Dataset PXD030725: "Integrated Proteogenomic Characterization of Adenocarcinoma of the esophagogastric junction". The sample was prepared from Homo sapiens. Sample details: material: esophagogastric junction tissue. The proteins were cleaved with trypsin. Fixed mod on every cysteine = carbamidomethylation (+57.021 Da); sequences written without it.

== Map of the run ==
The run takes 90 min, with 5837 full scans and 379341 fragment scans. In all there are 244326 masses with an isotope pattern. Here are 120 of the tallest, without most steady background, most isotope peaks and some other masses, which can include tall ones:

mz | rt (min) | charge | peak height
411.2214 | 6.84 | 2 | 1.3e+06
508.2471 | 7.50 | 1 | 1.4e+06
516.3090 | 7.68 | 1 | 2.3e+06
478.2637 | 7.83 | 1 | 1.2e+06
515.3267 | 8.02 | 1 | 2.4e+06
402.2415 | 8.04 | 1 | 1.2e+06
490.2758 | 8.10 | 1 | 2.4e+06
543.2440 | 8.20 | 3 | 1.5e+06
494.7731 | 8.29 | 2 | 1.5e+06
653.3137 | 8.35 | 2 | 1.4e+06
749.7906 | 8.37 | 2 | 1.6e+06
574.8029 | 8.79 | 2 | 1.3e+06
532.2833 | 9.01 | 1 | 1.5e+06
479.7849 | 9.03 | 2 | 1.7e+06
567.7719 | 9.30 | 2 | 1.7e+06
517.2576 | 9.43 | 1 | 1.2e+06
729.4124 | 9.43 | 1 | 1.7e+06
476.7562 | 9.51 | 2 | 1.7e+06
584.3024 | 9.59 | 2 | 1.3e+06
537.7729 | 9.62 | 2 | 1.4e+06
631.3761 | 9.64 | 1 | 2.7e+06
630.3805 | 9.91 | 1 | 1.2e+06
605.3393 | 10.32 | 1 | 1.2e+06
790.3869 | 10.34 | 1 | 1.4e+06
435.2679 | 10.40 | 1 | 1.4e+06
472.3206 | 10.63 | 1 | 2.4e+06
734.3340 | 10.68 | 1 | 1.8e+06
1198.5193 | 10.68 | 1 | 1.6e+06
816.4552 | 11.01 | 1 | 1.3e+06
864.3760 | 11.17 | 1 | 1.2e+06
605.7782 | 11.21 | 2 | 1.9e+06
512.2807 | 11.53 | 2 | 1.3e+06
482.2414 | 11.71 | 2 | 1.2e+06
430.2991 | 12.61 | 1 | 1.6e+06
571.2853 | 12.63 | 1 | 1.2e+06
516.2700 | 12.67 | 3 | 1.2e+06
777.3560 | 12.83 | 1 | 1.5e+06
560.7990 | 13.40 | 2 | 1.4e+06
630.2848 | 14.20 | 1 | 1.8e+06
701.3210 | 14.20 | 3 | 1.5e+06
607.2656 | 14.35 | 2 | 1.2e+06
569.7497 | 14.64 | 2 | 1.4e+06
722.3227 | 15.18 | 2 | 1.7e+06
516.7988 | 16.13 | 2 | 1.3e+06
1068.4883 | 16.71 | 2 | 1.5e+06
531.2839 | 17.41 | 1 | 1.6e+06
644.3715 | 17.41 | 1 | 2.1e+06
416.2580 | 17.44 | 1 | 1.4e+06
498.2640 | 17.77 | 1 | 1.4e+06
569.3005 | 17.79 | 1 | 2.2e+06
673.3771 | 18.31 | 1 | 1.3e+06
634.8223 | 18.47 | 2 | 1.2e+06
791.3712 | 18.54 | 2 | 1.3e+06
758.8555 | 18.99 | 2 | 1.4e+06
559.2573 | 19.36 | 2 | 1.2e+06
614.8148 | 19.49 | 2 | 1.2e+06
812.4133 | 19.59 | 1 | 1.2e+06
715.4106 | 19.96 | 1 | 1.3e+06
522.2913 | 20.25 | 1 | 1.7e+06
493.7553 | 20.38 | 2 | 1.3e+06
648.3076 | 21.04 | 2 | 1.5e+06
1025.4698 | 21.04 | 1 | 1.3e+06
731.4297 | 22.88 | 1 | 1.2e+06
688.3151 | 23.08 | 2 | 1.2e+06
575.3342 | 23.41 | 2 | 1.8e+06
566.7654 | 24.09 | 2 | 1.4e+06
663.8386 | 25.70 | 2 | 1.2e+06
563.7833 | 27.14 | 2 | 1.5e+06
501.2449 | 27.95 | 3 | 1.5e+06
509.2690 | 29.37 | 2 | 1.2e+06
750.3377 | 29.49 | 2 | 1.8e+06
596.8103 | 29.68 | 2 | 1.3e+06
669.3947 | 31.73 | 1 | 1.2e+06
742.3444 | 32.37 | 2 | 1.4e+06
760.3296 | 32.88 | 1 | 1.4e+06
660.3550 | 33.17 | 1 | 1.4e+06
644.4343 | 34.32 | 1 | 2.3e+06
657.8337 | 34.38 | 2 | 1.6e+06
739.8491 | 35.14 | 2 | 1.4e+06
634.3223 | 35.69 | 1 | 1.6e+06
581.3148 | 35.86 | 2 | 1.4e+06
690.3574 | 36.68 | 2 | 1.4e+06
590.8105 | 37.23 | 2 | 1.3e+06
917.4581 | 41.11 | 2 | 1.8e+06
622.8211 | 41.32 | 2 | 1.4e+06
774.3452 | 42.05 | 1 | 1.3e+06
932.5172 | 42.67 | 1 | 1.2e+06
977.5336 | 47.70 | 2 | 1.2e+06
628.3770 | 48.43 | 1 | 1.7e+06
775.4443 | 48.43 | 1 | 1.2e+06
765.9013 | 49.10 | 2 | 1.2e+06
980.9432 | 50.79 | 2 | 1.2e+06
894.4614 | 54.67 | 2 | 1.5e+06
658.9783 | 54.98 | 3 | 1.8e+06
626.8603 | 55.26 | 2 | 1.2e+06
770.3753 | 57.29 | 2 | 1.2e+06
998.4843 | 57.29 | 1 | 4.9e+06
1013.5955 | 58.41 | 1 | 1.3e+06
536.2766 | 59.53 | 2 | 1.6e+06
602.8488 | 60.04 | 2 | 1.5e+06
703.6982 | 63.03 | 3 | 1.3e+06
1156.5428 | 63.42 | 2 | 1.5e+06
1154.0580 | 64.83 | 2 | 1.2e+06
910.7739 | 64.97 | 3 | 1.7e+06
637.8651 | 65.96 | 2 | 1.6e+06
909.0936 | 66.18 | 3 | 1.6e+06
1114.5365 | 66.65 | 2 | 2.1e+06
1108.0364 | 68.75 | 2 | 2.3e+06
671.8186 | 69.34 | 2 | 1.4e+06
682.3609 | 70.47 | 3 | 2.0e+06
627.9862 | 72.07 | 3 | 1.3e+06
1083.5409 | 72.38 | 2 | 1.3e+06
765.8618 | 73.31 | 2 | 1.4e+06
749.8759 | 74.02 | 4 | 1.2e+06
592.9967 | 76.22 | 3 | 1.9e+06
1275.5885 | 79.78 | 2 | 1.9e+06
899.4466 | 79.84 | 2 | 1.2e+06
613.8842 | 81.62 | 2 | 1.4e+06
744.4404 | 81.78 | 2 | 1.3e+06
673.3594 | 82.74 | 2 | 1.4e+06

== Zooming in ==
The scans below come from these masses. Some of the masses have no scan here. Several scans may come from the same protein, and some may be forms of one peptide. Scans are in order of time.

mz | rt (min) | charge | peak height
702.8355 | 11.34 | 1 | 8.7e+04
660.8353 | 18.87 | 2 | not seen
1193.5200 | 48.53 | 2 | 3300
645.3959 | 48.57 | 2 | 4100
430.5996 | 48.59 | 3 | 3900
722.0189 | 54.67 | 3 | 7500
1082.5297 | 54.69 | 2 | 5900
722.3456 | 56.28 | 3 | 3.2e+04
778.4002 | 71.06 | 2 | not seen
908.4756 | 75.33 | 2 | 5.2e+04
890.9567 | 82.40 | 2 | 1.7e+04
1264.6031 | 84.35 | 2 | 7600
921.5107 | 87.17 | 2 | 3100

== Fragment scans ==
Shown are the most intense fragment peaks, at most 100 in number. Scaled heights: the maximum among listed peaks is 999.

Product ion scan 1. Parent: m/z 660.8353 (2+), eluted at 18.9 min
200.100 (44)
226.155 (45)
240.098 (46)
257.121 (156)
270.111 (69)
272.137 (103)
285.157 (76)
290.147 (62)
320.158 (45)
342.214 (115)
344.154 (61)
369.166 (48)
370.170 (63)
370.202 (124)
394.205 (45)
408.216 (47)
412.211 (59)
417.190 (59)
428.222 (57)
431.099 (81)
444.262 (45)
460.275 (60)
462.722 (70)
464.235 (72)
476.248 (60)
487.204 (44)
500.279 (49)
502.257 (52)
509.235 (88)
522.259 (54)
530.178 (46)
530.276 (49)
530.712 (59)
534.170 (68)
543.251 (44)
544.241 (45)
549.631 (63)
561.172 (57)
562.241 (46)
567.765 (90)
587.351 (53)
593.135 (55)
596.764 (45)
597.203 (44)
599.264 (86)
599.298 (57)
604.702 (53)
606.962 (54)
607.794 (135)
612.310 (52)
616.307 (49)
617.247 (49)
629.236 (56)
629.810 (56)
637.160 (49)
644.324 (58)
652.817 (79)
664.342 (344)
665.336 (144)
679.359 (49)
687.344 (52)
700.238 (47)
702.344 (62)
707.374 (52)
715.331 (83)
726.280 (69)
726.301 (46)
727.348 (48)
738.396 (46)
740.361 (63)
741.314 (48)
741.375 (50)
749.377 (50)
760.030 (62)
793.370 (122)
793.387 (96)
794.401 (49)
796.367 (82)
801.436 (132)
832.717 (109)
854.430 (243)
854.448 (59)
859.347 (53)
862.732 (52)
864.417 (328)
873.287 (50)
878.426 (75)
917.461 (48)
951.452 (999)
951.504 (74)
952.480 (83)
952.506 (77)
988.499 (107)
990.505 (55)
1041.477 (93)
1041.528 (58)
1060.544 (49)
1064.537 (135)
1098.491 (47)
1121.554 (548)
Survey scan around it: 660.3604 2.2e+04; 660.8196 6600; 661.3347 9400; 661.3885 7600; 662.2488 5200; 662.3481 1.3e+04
Best candidate: AQGISAEPQTYR (0.99)
Fragment matches: 951.452 [y8] | 1121.554 [y10] | 664.342 [y5] | 864.417 [y7] | 257.121 [b3] | 1064.537 [y9] | 370.202 [b4] | 342.214 [a4] | 793.387 [y6] | 616.307 [y11-H2O²⁺] | 240.098 [b3-NH3] | 200.100 [b2]

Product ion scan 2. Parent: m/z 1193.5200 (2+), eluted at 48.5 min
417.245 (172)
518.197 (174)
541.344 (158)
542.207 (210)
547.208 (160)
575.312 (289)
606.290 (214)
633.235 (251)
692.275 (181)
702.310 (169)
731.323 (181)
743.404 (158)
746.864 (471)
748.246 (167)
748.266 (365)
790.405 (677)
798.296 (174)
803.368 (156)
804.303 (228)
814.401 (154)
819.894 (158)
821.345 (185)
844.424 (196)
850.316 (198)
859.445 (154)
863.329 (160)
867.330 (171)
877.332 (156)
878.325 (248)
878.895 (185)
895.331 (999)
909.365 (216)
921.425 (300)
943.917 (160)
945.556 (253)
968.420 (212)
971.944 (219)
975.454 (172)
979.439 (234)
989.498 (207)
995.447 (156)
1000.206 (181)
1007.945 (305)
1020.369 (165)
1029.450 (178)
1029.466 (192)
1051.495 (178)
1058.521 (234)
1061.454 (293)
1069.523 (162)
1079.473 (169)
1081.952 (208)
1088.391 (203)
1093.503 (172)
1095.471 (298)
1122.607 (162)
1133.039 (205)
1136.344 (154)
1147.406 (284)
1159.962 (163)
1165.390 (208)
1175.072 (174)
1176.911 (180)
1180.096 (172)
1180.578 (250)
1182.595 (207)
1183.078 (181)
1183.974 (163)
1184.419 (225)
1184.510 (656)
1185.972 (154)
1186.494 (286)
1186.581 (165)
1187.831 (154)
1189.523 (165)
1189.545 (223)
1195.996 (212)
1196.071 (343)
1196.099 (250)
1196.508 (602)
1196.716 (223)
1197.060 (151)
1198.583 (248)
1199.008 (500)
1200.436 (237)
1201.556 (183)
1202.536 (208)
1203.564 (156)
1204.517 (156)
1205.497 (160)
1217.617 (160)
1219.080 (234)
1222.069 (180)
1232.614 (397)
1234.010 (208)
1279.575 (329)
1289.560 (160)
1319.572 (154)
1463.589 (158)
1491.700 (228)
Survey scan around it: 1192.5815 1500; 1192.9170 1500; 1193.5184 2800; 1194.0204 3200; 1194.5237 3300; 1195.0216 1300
Best candidate: DDVDTSDFPVSSAEMSQGTNVGK (0.65); alternatively anything else (0.35)
Fragment matches: 895.331 [b8] | 790.405 [y8] | 1184.510 [prec-H2O²⁺] | 748.266 [b7] | 575.312 [y6] | 633.235 [b6] | 1491.700 [y15] | 417.245 [y4] | 867.330 [a8] | 819.894 [y16²⁺]

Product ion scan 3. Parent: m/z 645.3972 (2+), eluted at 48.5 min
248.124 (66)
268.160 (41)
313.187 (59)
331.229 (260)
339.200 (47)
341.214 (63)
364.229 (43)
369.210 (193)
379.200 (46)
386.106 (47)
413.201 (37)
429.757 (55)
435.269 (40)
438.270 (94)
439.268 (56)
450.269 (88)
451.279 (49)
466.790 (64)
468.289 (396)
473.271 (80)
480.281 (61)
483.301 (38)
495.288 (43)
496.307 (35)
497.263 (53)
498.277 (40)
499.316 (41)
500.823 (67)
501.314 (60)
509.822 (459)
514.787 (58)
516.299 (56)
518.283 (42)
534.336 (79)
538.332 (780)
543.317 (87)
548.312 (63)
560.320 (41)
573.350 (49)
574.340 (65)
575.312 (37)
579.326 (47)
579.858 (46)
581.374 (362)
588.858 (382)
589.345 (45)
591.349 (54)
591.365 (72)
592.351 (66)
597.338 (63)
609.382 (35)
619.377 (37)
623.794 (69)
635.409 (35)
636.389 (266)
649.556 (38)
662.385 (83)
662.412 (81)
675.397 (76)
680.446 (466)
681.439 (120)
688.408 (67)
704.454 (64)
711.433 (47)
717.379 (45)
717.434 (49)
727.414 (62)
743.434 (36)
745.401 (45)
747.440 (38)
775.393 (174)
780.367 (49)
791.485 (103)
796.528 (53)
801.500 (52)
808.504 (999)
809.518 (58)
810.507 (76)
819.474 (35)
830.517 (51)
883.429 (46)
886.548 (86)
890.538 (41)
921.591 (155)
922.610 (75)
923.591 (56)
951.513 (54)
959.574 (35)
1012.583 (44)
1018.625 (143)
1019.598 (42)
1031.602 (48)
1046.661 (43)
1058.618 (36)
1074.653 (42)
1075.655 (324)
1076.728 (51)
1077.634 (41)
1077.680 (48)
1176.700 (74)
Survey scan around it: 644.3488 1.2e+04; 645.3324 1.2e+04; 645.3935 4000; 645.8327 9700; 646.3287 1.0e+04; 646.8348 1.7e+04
Best candidate: LTGPIQVIHLAK (0.99)
Fragment matches: 808.504 [y7] | 538.332 [y10²⁺] | 680.446 [y6] | 509.822 [y9²⁺] | 468.289 [y4] | 588.858 [y11²⁺] | 581.374 [y5] | 1075.655 [y10] | 636.389 [prec-H2O²⁺] | 331.229 [y3] | 369.210 [b4] | 921.591 [y8] | 1018.625 [y9] | 791.485 [y7-NH3] | 438.270 [int(PIQV)] | 1176.700 [y11] | 688.408 [int(PIQVIH)] | 592.351 [b6-H2O] | 341.214 [a4] | 480.281 [b9²⁺] | 501.314 [y9-NH3²⁺] | 339.200 [int(PIQ)] | 579.858 [y11-H2O²⁺] | 364.229 [int(IHL)] | 435.269 [int(IHLA)] | 1058.618 [y10-NH3] | 959.574 [b9]

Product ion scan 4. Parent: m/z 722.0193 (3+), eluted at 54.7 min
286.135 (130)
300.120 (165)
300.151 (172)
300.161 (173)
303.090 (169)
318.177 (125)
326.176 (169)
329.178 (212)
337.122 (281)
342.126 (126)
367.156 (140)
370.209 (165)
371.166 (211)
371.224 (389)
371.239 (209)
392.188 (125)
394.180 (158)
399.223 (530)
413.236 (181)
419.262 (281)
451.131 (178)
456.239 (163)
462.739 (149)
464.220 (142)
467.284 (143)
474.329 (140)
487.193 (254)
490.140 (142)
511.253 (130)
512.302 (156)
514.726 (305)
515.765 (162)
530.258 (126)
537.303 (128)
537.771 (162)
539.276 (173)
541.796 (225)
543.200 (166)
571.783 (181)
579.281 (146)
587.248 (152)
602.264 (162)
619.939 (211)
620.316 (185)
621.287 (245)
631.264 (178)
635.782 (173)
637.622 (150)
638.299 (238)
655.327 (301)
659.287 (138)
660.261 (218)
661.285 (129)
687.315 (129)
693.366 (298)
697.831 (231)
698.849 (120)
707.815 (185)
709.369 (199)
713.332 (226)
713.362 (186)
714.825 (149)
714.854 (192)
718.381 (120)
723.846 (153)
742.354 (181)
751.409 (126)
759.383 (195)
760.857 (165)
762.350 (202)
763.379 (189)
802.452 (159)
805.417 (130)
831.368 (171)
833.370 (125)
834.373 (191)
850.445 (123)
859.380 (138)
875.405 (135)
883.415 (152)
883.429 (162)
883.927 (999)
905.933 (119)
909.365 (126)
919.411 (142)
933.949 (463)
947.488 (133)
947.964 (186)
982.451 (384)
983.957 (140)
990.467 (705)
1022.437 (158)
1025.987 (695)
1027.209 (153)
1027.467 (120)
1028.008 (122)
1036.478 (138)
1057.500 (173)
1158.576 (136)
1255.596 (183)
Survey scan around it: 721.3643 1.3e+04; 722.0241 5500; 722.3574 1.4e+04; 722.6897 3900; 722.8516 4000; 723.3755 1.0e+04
Best candidate: LADVLEETHYENGEYIIR (0.90)
Fragment matches: 990.467 [y16²⁺] | 1025.987 [y17²⁺] | 399.223 [b4] | 371.224 [a4] | 638.299 [y10-H2O²⁺] | 697.831 [y11²⁺] | 762.350 [y12²⁺] | 707.815 [b12²⁺] | 300.151 [b3] | 883.429 [y14²⁺] | 512.302 [b5]

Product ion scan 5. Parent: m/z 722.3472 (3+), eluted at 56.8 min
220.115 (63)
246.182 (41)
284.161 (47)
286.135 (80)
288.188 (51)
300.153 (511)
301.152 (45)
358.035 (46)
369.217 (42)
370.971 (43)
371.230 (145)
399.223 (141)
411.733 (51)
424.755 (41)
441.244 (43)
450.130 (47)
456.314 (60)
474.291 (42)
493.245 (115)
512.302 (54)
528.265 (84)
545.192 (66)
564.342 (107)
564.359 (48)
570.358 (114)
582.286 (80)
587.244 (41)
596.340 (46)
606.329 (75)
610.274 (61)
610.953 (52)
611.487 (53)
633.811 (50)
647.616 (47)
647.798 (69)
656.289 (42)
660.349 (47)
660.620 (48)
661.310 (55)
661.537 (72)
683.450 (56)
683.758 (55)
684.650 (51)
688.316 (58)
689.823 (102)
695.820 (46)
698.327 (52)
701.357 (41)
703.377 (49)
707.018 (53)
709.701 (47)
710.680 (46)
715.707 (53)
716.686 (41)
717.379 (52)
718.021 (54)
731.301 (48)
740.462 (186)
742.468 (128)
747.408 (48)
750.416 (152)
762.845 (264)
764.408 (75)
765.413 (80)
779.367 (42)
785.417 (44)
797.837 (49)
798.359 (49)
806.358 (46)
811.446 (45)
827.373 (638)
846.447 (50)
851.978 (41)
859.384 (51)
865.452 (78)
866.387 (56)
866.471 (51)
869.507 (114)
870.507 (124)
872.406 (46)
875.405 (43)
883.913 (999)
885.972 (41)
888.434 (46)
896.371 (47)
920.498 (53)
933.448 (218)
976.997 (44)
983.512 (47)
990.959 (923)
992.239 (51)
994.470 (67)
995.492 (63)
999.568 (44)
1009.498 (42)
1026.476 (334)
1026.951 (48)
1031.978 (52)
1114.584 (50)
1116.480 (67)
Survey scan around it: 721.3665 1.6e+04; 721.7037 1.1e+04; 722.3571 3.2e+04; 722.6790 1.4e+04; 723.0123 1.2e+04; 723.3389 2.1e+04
Relative to scan 4, the neutral mass is about 0.98 Da heavier. Recurring here: scan 4's b3, b4 and b5. Moved by the same mass, divided by the ion's charge: that scan's y11²⁺ to 698.327, y12²⁺ to 762.845, y14²⁺ to 883.913, y16²⁺ to 990.959, y17²⁺ to 1026.476.
Best candidate: LADVLEETHYEN[+0.9840]GEYIIR (0.98)
Fragment matches: 883.913 [y14²⁺] | 990.959 [y16²⁺] | 827.373 [y13²⁺] | 300.153 [b3] | 1026.476 [y17²⁺] | 762.845 [y12²⁺] | 933.448 [y15²⁺] | 750.416 [y6] | 371.230 [a4] | 399.223 [b4] | 564.342 [y4] | 689.823 [y11-NH3²⁺] | 865.452 [y7] | 647.798 [y10²⁺] | 994.470 [y8] | 545.192 [int(HYEN[+0.9840])] | 512.302 [b5] | 698.327 [y11²⁺] | 684.650 [y17³⁺] | 875.405 [y14-NH3²⁺] | 716.686 [prec-NH3³⁺]

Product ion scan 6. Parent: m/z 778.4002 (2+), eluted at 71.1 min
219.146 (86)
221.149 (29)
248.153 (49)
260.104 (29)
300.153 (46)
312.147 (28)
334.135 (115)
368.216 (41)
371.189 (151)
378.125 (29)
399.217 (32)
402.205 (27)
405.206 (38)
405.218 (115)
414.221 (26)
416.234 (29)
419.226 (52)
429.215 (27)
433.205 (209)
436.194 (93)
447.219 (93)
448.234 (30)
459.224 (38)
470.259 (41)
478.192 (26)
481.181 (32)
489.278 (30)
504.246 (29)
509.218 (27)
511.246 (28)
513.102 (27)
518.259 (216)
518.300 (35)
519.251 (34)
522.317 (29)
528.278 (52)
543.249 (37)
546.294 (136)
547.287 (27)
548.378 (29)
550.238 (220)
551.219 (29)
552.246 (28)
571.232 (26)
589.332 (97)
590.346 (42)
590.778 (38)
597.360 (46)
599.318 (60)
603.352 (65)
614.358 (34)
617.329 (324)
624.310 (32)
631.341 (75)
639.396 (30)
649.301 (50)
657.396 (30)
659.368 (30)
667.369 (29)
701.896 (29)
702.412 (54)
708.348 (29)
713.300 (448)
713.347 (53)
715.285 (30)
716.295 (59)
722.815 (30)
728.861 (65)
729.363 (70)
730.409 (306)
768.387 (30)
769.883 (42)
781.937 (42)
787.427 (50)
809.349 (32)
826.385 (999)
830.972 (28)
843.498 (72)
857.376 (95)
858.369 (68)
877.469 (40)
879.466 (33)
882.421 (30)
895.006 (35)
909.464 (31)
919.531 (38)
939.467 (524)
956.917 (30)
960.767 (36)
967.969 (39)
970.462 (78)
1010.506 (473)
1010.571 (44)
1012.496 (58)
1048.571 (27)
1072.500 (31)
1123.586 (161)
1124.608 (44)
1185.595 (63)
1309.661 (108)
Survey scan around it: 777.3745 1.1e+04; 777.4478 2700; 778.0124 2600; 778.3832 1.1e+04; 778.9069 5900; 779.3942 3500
Best candidate: VFGELAILYNCTR (0.99)
Fragment matches: 826.385 [y6] | 939.467 [y7] | 1010.506 [y8] | 713.300 [y5] | 617.329 [b6] | 730.409 [b7] | 550.238 [y4] | 433.205 [b4] | 1123.586 [y9] | 371.189 [int(GELA)] | 546.294 [b5] | 1309.661 [y11] | 589.332 [a6] | 436.194 [y3] | 447.219 [int(FGEL)] | 219.146 [a2] | 843.498 [b8] | 729.363 [y12²⁺ isotope] | 728.861 [y12²⁺] | 599.318 [b6-H2O] | 702.412 [a7] | 528.278 [b5-H2O] | 300.153 [int(GEL)] | 769.883 [prec-NH3²⁺] | 809.349 [y6-NH3]

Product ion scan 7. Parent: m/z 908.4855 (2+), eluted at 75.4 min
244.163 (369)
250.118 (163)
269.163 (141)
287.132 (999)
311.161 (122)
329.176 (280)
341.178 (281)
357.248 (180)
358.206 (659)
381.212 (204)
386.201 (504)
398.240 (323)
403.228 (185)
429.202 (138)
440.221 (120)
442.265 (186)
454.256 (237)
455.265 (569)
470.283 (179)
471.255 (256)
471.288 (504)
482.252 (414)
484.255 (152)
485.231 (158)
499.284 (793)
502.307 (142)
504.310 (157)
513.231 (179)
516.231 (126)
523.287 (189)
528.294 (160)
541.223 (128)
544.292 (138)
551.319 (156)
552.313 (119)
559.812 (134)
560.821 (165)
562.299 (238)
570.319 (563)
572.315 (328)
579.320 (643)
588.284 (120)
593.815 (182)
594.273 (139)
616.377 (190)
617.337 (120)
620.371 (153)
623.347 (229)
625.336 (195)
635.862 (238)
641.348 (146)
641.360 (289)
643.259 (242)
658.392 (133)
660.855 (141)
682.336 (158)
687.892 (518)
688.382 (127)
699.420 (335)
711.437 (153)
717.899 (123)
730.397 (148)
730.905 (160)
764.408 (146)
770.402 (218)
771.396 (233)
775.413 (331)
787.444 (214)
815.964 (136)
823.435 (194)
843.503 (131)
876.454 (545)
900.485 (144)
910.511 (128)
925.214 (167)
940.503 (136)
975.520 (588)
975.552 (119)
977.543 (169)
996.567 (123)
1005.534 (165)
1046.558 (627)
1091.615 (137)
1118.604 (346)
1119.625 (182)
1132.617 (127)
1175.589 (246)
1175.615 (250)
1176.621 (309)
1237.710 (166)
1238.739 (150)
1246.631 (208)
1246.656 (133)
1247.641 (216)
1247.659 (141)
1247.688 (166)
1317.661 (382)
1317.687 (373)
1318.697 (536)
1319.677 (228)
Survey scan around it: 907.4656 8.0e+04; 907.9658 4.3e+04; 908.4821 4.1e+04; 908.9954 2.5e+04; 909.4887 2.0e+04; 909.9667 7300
Best candidate: TANVIAAEAVTCLVIDR (0.99)
Fragment matches: 287.132 [b3] | 499.284 [b5] | 358.206 [a4] | 1046.558 [y9] | 975.520 [y8] | 570.319 [b6] | 876.454 [y7] | 1318.697 [y12 isotope] | 386.201 [b4] | 471.288 [a5] | 482.252 [b5-NH3] | 1317.687 [y12] | 775.413 [y6] | 398.240 [int(ANVI)] | 1176.621 [y10 isotope] | 641.360 [b7] | 1175.615 [y10] | 623.347 [b7-H2O] | 770.402 [b8] | 823.435 [b9-H2O] | 403.228 [y3] | 502.307 [y4] | 1247.659 [y11 isotope] | 940.503 [b10] | 1246.656 [y11] | 552.313 [b6-H2O]
Probable second peptide in the scan: SVAAIHPSLEIPMLIPK (2+), giving 244.163 [y2] | 357.248 [y3] | 442.265 [b5] | 579.320 [b6] | 1005.534 [b10] | 1237.710 [y11]

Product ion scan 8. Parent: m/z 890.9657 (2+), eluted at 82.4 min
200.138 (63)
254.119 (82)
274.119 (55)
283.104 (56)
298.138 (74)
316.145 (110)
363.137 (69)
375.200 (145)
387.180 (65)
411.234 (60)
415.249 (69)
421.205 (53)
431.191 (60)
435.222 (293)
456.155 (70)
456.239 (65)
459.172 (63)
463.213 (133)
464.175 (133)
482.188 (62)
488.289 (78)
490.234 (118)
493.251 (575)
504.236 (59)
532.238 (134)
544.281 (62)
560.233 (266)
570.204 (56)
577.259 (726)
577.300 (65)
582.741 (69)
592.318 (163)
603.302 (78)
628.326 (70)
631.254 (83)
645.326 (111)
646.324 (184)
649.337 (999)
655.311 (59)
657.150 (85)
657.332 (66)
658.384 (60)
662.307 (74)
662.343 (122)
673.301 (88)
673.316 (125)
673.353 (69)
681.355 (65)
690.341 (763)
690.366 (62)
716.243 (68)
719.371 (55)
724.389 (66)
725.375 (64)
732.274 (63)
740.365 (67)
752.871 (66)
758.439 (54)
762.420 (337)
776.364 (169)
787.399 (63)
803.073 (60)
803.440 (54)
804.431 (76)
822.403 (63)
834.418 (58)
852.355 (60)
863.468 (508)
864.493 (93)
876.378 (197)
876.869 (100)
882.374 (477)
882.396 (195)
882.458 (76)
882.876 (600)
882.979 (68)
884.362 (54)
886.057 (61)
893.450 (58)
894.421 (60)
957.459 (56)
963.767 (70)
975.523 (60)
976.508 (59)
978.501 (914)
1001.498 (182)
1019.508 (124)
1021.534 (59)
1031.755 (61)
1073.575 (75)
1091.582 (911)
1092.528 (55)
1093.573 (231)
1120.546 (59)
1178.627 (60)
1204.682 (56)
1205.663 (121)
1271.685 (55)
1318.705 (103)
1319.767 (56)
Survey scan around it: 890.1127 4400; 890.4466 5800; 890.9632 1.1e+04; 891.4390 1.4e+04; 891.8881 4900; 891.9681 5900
Best candidate: LSDFNIIDTLGVGGFGR (0.99)
Fragment matches: 649.337 [y7] | 978.501 [y10] | 1091.582 [y11] | 690.341 [b6] | 577.259 [b5] | 493.251 [y5] | 863.468 [y9] | 762.420 [y8] | 435.222 [a4] | 560.233 [b5-NH3] | 1001.498 [b9-H2O] | 592.318 [y6] | 375.200 [int(FNI)] | 464.175 [int(SDFN)] | 463.213 [b4] | 673.316 [b6-NH3] | 1019.508 [b9] | 316.145 [b3] | 1318.705 [y13] | 882.458 [prec-NH3²⁺] | 1073.575 [y11-H2O] | 298.138 [b3-H2O] | 724.389 [y14-H2O²⁺] | 834.418 [y16²⁺] | 1204.682 [y12]

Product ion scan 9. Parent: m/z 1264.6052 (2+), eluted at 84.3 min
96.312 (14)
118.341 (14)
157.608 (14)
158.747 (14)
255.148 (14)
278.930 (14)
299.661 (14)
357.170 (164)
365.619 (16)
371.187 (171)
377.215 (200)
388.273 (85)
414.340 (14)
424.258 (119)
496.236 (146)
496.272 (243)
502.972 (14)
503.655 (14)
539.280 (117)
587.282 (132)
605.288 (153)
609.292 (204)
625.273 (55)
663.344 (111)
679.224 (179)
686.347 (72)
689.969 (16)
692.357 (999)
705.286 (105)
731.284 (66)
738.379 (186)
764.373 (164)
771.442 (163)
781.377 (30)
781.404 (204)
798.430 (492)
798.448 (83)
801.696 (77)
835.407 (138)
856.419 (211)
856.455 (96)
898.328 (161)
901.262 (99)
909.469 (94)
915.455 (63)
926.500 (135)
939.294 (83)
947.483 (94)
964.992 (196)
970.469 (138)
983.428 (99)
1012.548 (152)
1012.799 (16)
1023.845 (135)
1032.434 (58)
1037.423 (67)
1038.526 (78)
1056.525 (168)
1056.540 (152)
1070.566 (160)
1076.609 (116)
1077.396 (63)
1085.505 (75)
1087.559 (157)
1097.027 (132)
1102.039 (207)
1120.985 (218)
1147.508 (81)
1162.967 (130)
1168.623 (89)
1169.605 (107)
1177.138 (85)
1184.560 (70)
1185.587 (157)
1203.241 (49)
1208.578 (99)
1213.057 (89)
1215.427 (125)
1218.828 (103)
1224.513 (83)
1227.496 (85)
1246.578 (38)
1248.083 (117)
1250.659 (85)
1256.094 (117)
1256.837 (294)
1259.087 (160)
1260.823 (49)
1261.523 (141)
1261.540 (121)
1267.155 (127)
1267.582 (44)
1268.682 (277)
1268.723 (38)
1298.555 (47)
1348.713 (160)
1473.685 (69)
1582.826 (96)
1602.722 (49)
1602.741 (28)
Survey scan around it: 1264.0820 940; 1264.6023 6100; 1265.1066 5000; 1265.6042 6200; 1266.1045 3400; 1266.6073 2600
Best candidate: NLELSQIQEIVDCMYPVEYGK (0.90)
Fragment matches: 692.357 [y6] | 798.430 [b7] | 781.404 [b7-NH3] | 357.170 [b3] | 496.236 [y4] | 1261.523 [y10] | 926.500 [b8] | 539.280 [b5-H2O] | 1256.094 [prec-NH3²⁺] | 909.469 [b8-NH3] | 1168.623 [b10] | 1250.659 [b11-NH3] | 1038.526 [b9-NH3] | 1473.685 [y12] | 1602.722 [y13]

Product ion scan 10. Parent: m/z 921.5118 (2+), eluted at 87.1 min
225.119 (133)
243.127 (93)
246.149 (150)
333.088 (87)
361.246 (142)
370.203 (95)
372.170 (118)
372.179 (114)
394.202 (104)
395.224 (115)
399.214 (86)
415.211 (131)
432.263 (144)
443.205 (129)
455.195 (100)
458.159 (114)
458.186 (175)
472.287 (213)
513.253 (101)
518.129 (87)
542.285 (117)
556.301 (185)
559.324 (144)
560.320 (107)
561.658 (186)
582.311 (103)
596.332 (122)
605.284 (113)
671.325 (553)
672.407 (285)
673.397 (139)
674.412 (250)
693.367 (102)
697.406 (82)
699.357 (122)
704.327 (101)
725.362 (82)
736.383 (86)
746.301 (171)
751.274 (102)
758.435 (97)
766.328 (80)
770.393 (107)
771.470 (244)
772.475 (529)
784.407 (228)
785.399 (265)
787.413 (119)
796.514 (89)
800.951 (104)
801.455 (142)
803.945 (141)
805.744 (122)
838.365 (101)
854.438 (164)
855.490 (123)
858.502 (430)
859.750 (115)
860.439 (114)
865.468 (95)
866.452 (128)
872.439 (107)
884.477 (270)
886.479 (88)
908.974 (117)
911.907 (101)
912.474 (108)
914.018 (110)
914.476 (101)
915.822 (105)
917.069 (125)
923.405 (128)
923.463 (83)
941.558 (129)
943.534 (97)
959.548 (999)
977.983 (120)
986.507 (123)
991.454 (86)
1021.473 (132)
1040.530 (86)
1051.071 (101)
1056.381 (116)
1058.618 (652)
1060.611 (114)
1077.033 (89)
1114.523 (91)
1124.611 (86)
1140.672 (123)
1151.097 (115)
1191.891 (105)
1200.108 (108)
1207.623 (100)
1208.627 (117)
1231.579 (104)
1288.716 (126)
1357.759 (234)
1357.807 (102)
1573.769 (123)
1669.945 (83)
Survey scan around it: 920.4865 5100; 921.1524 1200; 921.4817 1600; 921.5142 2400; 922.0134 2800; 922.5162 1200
Best candidate: LEEIADLVTSVLSSPIR (0.99)
Fragment matches: 959.548 [y9] | 1058.618 [y10] | 671.325 [b6] | 858.502 [y8] | 672.407 [y6] | 771.470 [y7] | 1357.759 [y13] | 784.407 [b7] | 472.287 [y4] | 556.301 [b5] | 559.324 [y5] | 225.119 [b2-H2O] | 542.285 [y5-NH3] | 372.179 [b3] | 865.468 [b8-H2O]

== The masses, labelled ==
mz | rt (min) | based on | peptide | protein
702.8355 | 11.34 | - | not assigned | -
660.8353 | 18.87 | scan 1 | AQGISAEPQTYR | PRKG1
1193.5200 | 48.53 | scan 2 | DDVDTSDFPVSSAEMSQGTNVGK (uncertain) | FYB1, if the peptide is right
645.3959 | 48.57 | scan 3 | LTGPIQVIHLAK | FYB1
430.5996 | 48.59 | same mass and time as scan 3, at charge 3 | LTGPIQVIHLAK | FYB1
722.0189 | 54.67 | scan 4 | LADVLEETHYENGEYIIR | PRKG1
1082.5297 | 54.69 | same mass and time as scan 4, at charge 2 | LADVLEETHYENGEYIIR | PRKG1
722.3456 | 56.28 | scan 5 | LADVLEETHYEN[+0.9840]GEYIIR | PRKG1
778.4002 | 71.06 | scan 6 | VFGELAILYNCTR | PRKG1
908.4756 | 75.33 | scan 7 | TANVIAAEAVTCLVIDR | PRKG1
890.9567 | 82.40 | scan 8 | LSDFNIIDTLGVGGFGR | PRKG1
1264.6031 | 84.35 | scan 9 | NLELSQIQEIVDCMYPVEYGK | PRKG1
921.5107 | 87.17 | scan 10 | LEEIADLVTSVLSSPIR | PPP4R3B

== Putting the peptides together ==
- Scans 1, 4, 5, 6, 7, 8 and 9: 6 peptides of cGMP-dependent protein kinase 1 (PRKG1, Q13976). These scans cover residues 61-72, 106-126, 165-177, 233-250, 302-318 and 357-373 of its 671 residues.